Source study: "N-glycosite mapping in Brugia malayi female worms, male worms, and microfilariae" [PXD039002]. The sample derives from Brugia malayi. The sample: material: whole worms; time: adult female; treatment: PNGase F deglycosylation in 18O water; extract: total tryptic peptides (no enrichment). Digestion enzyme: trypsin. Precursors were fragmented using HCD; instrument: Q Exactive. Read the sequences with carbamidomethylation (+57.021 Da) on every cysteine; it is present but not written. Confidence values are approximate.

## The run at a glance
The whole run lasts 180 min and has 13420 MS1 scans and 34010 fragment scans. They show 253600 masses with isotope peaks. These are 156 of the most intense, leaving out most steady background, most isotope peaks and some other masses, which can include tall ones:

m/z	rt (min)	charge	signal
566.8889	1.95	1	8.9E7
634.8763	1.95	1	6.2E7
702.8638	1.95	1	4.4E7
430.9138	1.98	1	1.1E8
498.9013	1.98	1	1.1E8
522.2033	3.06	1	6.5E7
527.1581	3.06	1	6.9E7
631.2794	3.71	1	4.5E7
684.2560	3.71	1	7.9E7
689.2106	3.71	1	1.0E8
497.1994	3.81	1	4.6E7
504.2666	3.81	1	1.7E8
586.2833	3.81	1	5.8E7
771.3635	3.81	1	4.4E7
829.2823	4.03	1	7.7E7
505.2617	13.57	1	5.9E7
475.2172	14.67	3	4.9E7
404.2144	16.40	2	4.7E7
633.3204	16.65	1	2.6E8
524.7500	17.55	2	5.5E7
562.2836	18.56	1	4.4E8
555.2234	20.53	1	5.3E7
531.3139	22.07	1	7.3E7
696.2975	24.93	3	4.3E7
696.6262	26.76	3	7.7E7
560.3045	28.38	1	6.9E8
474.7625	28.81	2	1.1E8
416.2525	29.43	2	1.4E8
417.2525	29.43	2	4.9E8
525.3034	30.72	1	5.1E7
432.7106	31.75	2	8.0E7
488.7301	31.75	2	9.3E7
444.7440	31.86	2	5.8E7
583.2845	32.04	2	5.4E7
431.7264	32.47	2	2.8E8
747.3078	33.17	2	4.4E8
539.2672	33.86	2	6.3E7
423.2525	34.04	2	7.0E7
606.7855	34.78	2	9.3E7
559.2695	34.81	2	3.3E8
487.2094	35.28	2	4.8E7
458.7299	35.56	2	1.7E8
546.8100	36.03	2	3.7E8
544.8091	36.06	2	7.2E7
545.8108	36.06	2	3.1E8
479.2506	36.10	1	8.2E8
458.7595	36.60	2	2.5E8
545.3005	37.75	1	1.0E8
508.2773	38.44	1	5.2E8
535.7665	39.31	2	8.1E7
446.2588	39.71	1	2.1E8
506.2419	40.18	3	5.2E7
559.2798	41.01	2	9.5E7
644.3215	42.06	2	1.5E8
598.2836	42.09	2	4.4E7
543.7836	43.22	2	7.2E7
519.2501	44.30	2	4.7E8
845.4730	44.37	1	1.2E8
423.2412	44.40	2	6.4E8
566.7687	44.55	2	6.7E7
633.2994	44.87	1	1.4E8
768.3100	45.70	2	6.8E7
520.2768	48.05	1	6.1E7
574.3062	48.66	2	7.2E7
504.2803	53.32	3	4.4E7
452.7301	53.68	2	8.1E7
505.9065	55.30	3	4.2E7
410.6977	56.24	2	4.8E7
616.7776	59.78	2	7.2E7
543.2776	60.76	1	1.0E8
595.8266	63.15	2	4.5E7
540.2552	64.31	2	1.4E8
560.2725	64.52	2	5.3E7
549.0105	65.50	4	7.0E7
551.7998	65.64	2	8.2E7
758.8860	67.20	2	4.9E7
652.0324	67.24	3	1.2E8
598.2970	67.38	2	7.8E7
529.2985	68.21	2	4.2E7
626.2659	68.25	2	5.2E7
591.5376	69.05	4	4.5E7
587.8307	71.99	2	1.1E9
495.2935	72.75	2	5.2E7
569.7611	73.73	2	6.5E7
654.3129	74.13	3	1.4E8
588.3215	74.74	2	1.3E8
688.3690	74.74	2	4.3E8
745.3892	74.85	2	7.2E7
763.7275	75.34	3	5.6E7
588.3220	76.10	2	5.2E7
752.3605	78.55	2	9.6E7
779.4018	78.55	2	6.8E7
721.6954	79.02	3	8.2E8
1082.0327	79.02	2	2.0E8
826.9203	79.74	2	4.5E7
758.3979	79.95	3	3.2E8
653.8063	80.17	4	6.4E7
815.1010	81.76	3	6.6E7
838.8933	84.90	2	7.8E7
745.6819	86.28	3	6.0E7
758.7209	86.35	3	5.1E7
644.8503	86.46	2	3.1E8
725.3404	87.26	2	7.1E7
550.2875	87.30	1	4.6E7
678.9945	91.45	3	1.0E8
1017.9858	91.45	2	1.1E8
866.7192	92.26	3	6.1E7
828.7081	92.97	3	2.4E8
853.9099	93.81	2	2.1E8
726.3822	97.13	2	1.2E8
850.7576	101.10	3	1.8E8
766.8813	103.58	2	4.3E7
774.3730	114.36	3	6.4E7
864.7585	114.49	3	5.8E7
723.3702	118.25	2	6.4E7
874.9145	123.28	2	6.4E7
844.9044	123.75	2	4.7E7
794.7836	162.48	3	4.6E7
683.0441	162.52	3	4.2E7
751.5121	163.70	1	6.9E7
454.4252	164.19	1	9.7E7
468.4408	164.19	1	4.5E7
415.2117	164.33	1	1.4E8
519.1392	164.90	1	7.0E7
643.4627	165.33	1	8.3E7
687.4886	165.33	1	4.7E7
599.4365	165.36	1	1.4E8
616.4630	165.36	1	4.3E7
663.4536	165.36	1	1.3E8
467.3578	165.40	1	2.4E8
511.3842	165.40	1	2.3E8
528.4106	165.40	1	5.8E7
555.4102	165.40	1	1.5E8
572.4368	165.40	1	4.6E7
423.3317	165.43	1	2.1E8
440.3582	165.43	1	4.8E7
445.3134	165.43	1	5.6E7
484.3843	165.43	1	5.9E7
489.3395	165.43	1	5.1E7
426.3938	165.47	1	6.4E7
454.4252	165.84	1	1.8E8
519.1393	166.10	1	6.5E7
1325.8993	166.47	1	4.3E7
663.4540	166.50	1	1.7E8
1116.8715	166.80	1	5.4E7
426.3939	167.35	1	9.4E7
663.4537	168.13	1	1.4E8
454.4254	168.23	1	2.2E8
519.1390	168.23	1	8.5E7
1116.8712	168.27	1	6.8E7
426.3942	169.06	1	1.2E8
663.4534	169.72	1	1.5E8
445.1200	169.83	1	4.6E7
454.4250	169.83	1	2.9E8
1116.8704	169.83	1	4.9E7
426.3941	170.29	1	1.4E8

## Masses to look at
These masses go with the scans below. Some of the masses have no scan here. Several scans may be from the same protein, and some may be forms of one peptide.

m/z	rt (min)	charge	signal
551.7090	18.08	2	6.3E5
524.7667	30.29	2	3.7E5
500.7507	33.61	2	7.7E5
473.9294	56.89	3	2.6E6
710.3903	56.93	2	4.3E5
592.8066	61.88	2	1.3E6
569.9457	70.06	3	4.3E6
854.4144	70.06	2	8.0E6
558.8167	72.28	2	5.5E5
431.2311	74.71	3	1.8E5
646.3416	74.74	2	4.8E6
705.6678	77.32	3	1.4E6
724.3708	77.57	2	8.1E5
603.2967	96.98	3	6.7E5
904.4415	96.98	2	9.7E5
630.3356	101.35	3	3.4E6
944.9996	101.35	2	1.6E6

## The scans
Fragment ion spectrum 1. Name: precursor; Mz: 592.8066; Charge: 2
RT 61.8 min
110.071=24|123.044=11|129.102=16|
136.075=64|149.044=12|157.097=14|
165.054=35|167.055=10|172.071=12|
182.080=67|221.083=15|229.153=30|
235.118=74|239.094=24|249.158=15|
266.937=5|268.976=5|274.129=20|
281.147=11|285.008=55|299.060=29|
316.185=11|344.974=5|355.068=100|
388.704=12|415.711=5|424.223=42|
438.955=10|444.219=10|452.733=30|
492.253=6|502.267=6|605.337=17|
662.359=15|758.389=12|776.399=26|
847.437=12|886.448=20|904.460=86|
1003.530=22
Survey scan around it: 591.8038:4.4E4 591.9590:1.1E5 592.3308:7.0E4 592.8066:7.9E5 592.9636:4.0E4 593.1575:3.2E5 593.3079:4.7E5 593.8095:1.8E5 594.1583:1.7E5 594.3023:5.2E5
Annotation: {"y_1": 182.08, "y_2": 281.15, "b_2": 235.12, "b_5": 492.25, "b_6": 605.34, "b_7": 662.36, "b_8": 776.40, "b_8^2+": 388.70, "b_9": 847.44, "b_9^2+": 424.22, "b_10": 904.46, "b_10^2+": 452.73, "b_11": 1003.53, "b_11^2+": 502.27, "b_8-H2O": 758.39, "b_9-NH3^2+": 415.71, "b_10-H2O": 886.45, "b_10-NH3^2+": 444.22, "int(GV-CO)": 129.10, "int(GV)": 157.10, "int(GN)": 172.07, "immonium H": 110.07, "immonium Y": 136.08}
Likeliest peptide: HPSIGLGNAGVY (confident, 99%)

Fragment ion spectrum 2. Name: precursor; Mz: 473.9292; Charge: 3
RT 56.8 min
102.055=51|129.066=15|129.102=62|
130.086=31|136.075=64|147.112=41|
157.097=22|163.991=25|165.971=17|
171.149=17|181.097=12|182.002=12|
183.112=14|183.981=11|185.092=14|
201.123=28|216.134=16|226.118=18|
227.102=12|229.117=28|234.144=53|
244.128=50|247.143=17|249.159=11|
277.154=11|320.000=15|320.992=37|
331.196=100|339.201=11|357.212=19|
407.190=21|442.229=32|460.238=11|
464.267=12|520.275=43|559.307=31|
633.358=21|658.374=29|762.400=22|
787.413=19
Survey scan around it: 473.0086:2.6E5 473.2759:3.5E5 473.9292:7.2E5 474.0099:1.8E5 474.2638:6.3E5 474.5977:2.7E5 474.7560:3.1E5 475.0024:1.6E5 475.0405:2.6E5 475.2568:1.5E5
Annotation: {"y_1": 147.11, "y_2": 234.14, "y_3": 331.20, "y_4": 460.24, "y_5": 559.31, "y_6": 658.37, "y_7": 787.41, "b_2": 244.13, "b_3": 357.21, "b_4": 520.28, "b_5": 633.36, "b_6": 762.40, "y_1-H2O": 129.10, "y_1-NH3": 130.09, "y_3-H2O^2+": 157.10, "y_4-H2O": 442.23, "b_2-H2O": 226.12, "b_2-NH3": 227.10, "b_3-H2O": 339.20, "a_2": 216.13, "int(PS)": 185.09, "int(DI-CO)": 201.12, "int(DI)": 229.12, "int(IY-CO)": 249.16, "int(IY)": 277.15, "immonium E": 102.06, "immonium Y": 136.08}
Likeliest peptide: KDIYIEVVEPSK (confident, 99%)

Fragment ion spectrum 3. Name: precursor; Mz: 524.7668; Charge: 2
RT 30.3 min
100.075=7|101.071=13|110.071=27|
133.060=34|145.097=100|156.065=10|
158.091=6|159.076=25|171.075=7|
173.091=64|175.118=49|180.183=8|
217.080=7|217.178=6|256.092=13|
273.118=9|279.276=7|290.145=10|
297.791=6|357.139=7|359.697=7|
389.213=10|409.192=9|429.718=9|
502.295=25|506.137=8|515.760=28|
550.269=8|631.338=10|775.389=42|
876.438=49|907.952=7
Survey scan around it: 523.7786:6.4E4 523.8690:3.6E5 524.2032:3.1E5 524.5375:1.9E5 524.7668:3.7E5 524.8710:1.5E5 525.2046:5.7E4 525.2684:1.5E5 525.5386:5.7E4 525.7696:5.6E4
Annotation: {"y_1": 175.12, "y_2": 290.15, "y_3": 389.21, "y_4": 502.30, "y_5": 631.34, "y_7": 775.39, "y_8": 876.44, "b_2": 173.09, "y_1-NH3": 158.09, "y_2-NH3": 273.12, "y_8-H2O^2+": 429.72, "a_2": 145.10, "parent-H2O^2+": 515.76, "int(TG)": 159.08, "int(SE)": 217.08}
Likeliest peptide: TATGSEIVDR (confident, 99%)

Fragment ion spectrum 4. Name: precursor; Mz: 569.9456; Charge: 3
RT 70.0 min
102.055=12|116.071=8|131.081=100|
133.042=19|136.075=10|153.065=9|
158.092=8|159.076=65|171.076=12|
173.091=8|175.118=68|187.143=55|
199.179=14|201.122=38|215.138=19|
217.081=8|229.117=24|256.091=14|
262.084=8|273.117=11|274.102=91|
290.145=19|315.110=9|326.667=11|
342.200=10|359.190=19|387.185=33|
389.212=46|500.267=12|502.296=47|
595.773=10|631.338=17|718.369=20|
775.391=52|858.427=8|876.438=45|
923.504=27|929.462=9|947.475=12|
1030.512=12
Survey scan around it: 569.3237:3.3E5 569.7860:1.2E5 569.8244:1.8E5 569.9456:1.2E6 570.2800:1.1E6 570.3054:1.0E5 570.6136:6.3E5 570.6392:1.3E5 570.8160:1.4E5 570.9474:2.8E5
Against scan 3, this peptide measures about 659.30 Da heavier. Recurring here: that scan's y_1, y_2, y_3, y_4, y_5, y_7 and y_8.
Annotation: {"y_1": 175.12, "y_2": 290.15, "y_3": 389.21, "y_4": 502.30, "y_5": 631.34, "y_6": 718.37, "y_7": 775.39, "y_8": 876.44, "y_9": 947.48, "b_2": 159.08, "b_3": 274.10, "b_4": 387.19, "b_5": 500.27, "y_1-NH3": 158.09, "y_2-NH3": 273.12, "y_8-H2O": 858.43, "y_9-H2O": 929.46, "y_10-H2O": 1030.51, "y_11-H2O^2+": 595.77, "b_3-H2O": 256.09, "a_2": 131.08, "a_4": 359.19, "int(TA)": 173.09, "int(DL-CO)": 201.12, "int(SE)": 217.08, "int(DL)": 229.12, "int(CT)": 262.08, "int(DLI)": 342.20, "immonium E": 102.06, "immonium C(cam)": 133.04}
Likeliest peptide: SADLICTATGSEIVDR (confident, 99%)

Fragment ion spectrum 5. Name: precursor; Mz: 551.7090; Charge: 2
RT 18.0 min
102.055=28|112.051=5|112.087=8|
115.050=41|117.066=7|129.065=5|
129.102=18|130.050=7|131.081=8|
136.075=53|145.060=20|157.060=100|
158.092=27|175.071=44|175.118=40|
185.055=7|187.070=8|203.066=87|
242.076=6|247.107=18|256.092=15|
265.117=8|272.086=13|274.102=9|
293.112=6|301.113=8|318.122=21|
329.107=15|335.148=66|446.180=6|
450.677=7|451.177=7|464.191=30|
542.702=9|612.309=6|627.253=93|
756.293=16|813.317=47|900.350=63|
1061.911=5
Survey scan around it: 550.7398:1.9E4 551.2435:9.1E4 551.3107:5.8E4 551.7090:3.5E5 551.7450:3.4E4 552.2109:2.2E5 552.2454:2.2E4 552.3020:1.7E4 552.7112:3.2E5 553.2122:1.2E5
Annotation: {"y_1": 175.12, "y_2": 335.15, "y_3": 464.19, "y_4": 627.25, "y_5": 756.29, "y_6": 813.32, "y_7": 900.35, "y_7^2+": 450.68, "b_2": 203.07, "y_1-NH3": 158.09, "y_2-NH3": 318.12, "y_3-H2O": 446.18, "b_2-H2O": 185.06, "b_3-H2O": 272.09, "b_4-H2O": 329.11, "a_2": 175.07, "parent-H2O^2+": 542.70, "int(SG-CO)": 117.07, "int(SG)": 145.06, "int(GE)": 187.07, "int(SGE-H2O)": 256.09, "int(EY-CO)": 265.12, "int(SGE)": 274.10, "int(EY)": 293.11, "immonium E": 102.06, "immonium R-NH3": 112.09, "immonium Y": 136.08, "y_7^2+ iso1": 451.18}
Likeliest peptide: SDSGEYECR (confident, 99%)

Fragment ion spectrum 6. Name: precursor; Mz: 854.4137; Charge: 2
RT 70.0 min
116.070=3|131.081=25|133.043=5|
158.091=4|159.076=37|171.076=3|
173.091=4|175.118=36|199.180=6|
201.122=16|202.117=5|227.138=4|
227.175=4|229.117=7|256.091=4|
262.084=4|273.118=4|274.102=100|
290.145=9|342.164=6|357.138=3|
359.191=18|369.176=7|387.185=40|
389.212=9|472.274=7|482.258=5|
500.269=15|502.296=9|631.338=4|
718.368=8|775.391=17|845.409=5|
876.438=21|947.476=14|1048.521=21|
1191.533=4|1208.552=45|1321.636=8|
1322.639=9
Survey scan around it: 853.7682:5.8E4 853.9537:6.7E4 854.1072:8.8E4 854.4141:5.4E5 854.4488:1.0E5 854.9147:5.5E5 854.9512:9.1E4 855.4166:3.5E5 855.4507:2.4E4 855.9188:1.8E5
Same neutral mass as scan 4, in a different charge state and at about the same time. Shared peaks include that scan's y_2, y_3, y_4, y_5, y_6, y_7, y_8 and y_9.
Annotation: {"y_1": 175.12, "y_2": 290.15, "y_3": 389.21, "y_4": 502.30, "y_5": 631.34, "y_6": 718.37, "y_7": 775.39, "y_8": 876.44, "y_9": 947.48, "y_10": 1048.52, "y_11": 1208.55, "y_12": 1321.64, "b_2": 159.08, "b_3": 274.10, "b_4": 387.19, "b_5": 500.27, "y_1-NH3": 158.09, "y_2-NH3": 273.12, "y_11-NH3": 1191.53, "b_3-H2O": 256.09, "b_4-H2O": 369.18, "b_5-H2O": 482.26, "a_2": 131.08, "a_4": 359.19, "a_5": 472.27, "parent-H2O^2+": 845.41, "int(TA)": 173.09, "int(LI-CO)": 199.18, "int(DL-CO)": 201.12, "int(LI)": 227.18, "int(DL)": 229.12, "int(CT)": 262.08, "immonium C(cam)": 133.04, "y_12 iso1": 1322.64}
Likeliest peptide: SADLICTATGSEIVDR (confident, 99%)

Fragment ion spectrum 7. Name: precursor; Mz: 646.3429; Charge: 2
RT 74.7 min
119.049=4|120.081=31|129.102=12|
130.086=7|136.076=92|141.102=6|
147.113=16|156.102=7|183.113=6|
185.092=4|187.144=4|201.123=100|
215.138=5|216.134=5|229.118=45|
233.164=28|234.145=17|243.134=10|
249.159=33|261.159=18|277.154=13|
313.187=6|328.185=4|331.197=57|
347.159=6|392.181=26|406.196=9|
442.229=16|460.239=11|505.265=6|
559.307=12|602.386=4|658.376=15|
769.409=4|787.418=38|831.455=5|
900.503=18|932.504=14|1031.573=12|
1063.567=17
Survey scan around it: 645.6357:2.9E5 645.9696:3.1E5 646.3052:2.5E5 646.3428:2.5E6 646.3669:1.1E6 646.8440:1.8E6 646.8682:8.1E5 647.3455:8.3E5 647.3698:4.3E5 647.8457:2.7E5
Relative to scan 2, the neutral mass is about 128.09 Da lighter. The peaks in common include that scan's y_1, y_2, y_3, y_4, y_5, y_6 and y_7. Shifted by that mass: scan 2's b_3 to 229.12 (b_2 here), b_4 to 392.18 (b_3 here), b_5 to 505.27 (b_4 here).
Annotation: {"y_1": 147.11, "y_2": 234.15, "y_3": 331.20, "y_4": 460.24, "y_5": 559.31, "y_6": 658.38, "y_7": 787.42, "y_8": 900.50, "y_9": 1063.57, "b_2": 229.12, "b_3": 392.18, "b_4": 505.27, "y_1-H2O": 129.10, "y_1-NH3": 130.09, "y_2-H2O": 216.13, "y_3-H2O": 313.19, "y_4-H2O": 442.23, "y_7-H2O": 769.41, "a_2": 201.12, "int(PS)": 185.09, "int(IE-CO)": 215.14, "int(IE)": 243.13, "int(IY-CO)": 249.16, "int(IY)": 277.15, "int(EVV)": 328.19, "int(YIE)": 406.20, "immonium Y": 136.08}
Likeliest peptide: DIYIEVVEPSK (confident, 99%)
Another precursor seems to contribute: LFVTNDAGTILK (2+, m/z 646.37): b_2 261.16, y_6 602.39, y_8 831.46, y_9 932.50, y_10 1031.57

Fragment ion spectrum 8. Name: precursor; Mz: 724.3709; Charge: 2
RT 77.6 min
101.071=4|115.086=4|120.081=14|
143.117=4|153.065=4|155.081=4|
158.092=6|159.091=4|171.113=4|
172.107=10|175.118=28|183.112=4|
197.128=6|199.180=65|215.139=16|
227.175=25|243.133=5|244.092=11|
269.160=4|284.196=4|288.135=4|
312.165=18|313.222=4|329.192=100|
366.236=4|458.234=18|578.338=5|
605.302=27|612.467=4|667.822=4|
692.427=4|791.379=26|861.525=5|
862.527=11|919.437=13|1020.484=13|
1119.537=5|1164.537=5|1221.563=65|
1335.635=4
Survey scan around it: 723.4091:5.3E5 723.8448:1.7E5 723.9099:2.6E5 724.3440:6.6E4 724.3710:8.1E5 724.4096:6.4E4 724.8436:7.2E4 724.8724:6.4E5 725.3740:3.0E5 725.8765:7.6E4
Annotation: {"y_1": 175.12, "y_3": 329.19, "y_4": 458.23, "y_5": 605.30, "y_6": 791.38, "y_7": 919.44, "y_8": 1020.48, "y_10": 1164.54, "y_11": 1221.56, "y_12^2+": 667.82, "b_2": 227.18, "b_3": 284.20, "b_10": 1119.54, "y_1-NH3": 158.09, "y_3-NH3": 312.17, "a_2": 199.18, "int(LG-CO)": 143.12, "int(PG)": 155.08, "int(LG)": 171.11, "immonium Q": 101.07, "immonium F": 120.08, "immonium W": 159.09}
Likeliest peptide: ILGGSTQWFEPGR (confident, 99%)

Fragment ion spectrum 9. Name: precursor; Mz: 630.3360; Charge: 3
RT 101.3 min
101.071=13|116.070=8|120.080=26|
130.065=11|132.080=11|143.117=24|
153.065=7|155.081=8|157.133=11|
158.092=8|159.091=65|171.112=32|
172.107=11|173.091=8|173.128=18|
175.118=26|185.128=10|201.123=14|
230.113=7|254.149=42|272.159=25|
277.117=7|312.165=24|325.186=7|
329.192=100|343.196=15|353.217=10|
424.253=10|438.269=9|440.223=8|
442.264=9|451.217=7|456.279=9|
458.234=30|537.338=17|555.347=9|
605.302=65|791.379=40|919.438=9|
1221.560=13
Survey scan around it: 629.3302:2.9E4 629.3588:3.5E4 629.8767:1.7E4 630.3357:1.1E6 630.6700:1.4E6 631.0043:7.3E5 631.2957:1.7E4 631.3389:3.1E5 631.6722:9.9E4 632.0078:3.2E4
Against scan 8, this peptide measures about 441.26 Da heavier. Shared peaks include scan 8's y_1, y_3, y_4, y_5, y_6, y_7 and y_11.
Annotation: {"y_1": 175.12, "y_3": 329.19, "y_4": 458.23, "y_5": 605.30, "y_6": 791.38, "y_7": 919.44, "y_11": 1221.56, "b_2": 171.11, "b_3": 272.16, "b_5": 442.26, "b_6": 555.35, "y_1-NH3": 158.09, "y_3-NH3": 312.17, "y_4-H2O": 440.22, "y_7-H2O^2+": 451.22, "b_3-H2O": 254.15, "b_4-H2O": 353.22, "b_5-H2O": 424.25, "b_6-H2O": 537.34, "a_2": 143.12, "int(PG)": 155.08, "int(AI-CO)": 157.13, "int(AT)": 173.09, "int(TV-CO)": 173.13, "int(AI)": 185.13, "int(TV)": 201.12, "int(TQ)": 230.11, "int(FE)": 277.12, "int(ATVA)": 343.20, "immonium Q": 101.07, "immonium F": 120.08, "immonium W": 159.09}
Likeliest peptide: VATVAILGGSTQWFEPGR (confident, 99%)

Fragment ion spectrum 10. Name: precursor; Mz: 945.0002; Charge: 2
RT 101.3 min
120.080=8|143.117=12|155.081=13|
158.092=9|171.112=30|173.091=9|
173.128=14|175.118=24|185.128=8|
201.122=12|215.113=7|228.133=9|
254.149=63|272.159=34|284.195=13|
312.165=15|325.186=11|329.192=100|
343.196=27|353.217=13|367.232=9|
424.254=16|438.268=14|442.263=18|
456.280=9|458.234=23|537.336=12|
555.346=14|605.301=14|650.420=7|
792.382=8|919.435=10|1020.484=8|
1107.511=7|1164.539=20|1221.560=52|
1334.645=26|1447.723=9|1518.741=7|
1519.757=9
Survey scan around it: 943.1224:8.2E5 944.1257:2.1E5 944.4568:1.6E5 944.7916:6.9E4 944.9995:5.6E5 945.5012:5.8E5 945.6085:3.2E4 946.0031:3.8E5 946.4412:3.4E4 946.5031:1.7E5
Same neutral mass as scan 9, in a different charge state and at about the same time. Shared peaks include scan 9's b_5, b_6, y_1, y_3, y_4, y_5, y_7 and y_11.
Annotation: {"y_1": 175.12, "y_3": 329.19, "y_4": 458.23, "y_5": 605.30, "y_7": 919.44, "y_8": 1020.48, "y_9": 1107.51, "y_10": 1164.54, "y_11": 1221.56, "y_12": 1334.65, "y_13": 1447.72, "b_2": 171.11, "b_3": 272.16, "b_5": 442.26, "b_6": 555.35, "y_1-NH3": 158.09, "y_2-NH3": 215.11, "y_3-NH3": 312.17, "b_3-H2O": 254.15, "b_4-H2O": 353.22, "b_5-H2O": 424.25, "b_6-H2O": 537.34, "b_7-H2O": 650.42, "a_2": 143.12, "int(PG)": 155.08, "int(AT)": 173.09, "int(TV-CO)": 173.13, "int(AI)": 185.13, "int(TV)": 201.12, "int(LGG)": 228.13, "int(VAI)": 284.20, "int(ATVA)": 343.20, "immonium F": 120.08}
Likeliest peptide: VATVAILGGSTQWFEPGR (confident, 99%)

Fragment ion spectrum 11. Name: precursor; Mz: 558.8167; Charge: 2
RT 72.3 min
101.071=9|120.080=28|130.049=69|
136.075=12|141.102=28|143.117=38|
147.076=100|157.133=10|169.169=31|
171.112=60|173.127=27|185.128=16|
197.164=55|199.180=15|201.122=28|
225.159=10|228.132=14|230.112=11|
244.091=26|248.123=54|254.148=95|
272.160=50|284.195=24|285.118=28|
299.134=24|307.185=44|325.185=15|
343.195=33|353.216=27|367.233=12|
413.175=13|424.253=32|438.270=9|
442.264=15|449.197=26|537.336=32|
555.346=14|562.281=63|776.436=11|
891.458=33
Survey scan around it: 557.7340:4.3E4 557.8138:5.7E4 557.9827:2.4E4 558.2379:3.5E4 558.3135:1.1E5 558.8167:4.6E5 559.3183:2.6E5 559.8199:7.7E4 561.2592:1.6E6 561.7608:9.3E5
Relative to scan 10, this peptide measures about 772.37 Da lighter. Recurring here: that scan's b_2, b_3, b_5 and b_6. Moved by the same mass: that scan's y_8 to 248.12 (y_2 here), y_11 to 449.20 (y_5 here), y_12 to 562.28 (y_6 here).
Annotation: {"y_1": 147.08, "y_2": 248.12, "y_5": 449.20, "y_6": 562.28, "b_2": 171.11, "b_3": 272.16, "b_5": 442.26, "b_6": 555.35, "y_1-NH3": 130.05, "y_2-H2O": 230.11, "b_3-H2O": 254.15, "b_4-H2O": 353.22, "b_5-H2O": 424.25, "b_6-H2O": 537.34, "a_2": 143.12, "int(AI-CO)": 157.13, "int(TV-CO)": 173.13, "int(AI)": 185.13, "int(TV)": 201.12, "int(LGG)": 228.13, "int(VAI)": 284.20, "int(ATVA)": 343.20, "immonium Q": 101.07}
Likeliest peptide: VATVAILGGSTQ (confident, 99%)

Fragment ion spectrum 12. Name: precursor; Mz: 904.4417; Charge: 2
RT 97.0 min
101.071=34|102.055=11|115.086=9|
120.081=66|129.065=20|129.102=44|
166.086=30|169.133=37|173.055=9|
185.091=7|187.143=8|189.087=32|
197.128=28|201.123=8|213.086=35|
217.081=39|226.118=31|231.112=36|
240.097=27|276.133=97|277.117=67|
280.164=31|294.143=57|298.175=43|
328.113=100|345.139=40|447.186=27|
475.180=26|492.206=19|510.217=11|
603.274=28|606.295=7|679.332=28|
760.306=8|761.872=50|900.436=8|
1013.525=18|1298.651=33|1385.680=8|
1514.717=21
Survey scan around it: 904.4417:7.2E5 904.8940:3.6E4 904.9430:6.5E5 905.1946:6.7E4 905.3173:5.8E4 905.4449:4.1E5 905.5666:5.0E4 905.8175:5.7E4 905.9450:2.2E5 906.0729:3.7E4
Annotation: {"y_1": 166.09, "y_2": 294.14, "y_4": 510.22, "y_13^2+": 761.87, "b_2": 173.06, "b_7": 760.31, "b_12": 1298.65, "b_13": 1385.68, "b_14": 1514.72, "y_2-H2O": 276.13, "y_2-NH3": 277.12, "y_4-H2O": 492.21, "int(PVT-H2O)": 280.16, "int(PVT)": 298.18, "int(PDD)": 328.11, "int(SEQ)": 345.14, "int(PDDF)": 475.18, "int(PDDFK)": 603.27, "immonium Q": 101.07, "immonium E": 102.06, "immonium F": 120.08}
Likeliest peptide: GDLPDDFKPVTISEQF (fairly confident, 90%)

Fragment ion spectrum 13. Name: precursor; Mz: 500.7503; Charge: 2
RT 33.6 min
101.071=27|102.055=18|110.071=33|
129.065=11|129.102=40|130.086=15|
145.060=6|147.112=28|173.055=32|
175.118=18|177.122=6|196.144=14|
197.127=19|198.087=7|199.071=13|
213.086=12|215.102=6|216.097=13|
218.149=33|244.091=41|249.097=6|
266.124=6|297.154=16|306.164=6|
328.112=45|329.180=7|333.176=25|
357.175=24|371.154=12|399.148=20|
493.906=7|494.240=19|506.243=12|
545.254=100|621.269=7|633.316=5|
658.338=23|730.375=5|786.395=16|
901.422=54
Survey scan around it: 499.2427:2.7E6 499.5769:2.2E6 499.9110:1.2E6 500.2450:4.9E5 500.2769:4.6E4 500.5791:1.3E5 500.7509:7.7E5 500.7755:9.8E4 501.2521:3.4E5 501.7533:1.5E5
Annotation: {"y_1": 147.11, "y_2": 218.15, "y_3": 333.18, "y_5": 545.25, "y_6": 658.34, "y_8": 786.40, "y_9": 901.42, "b_2": 215.10, "y_1-H2O": 129.10, "y_1-NH3": 130.09, "int(DGA)": 244.09, "int(PDD)": 328.11, "int(DGAL)": 357.18, "int(PDDA)": 399.15}
Likeliest peptide: VDGALPDDAK (confident, 99%)

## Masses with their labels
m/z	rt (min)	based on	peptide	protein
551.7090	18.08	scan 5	SDSGEYECR	UNC-52/Perlecan, putative (A0A4E9FES7)
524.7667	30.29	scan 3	TATGSEIVDR	UNC-52/Perlecan, putative (A0A4E9FES7)
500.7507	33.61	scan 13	VDGALPDDAK	UNC-52/Perlecan, putative (A0A4E9FES7)
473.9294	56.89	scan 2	KDIYIEVVEPSK	UNC-52/Perlecan, putative (A0A4E9FES7)
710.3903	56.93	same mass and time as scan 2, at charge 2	KDIYIEVVEPSK	UNC-52/Perlecan, putative (A0A4E9FES7)
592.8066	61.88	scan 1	HPSIGLGNAGVY	UNC-52/Perlecan, putative (A0A4E9FES7)
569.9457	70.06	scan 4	SADLICTATGSEIVDR	UNC-52/Perlecan, putative (A0A4E9FES7)
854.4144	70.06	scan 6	SADLICTATGSEIVDR	UNC-52/Perlecan, putative (A0A4E9FES7)
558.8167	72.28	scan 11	VATVAILGGSTQ	UNC-52/Perlecan, putative (A0A4E9FES7)
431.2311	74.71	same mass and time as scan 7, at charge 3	DIYIEVVEPSK	UNC-52/Perlecan, putative (A0A4E9FES7)
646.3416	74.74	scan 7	DIYIEVVEPSK	UNC-52/Perlecan, putative (A0A4E9FES7)
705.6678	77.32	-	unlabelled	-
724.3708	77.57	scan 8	ILGGSTQWFEPGR	UNC-52/Perlecan, putative (A0A4E9FES7)
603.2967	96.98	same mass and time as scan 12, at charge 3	GDLPDDFKPVTISEQF	UNC-52/Perlecan, putative (A0A4E9FES7)
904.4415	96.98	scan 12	GDLPDDFKPVTISEQF	UNC-52/Perlecan, putative (A0A4E9FES7)
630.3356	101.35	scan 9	VATVAILGGSTQWFEPGR	UNC-52/Perlecan, putative (A0A4E9FES7)
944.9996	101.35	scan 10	VATVAILGGSTQWFEPGR	UNC-52/Perlecan, putative (A0A4E9FES7)

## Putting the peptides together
- Scans 1, 2, 3, 4, 5, 6, 7, 8, 9, 10, 11, 12 and 13: 11 peptides of UNC-52/Perlecan, putative (Bm8494, A0A4E9FES7). These scans cover residues 2116-2131, 2134-2145, 2158-2203, 2209-2218 and 2233-2241 of its 3391 residues.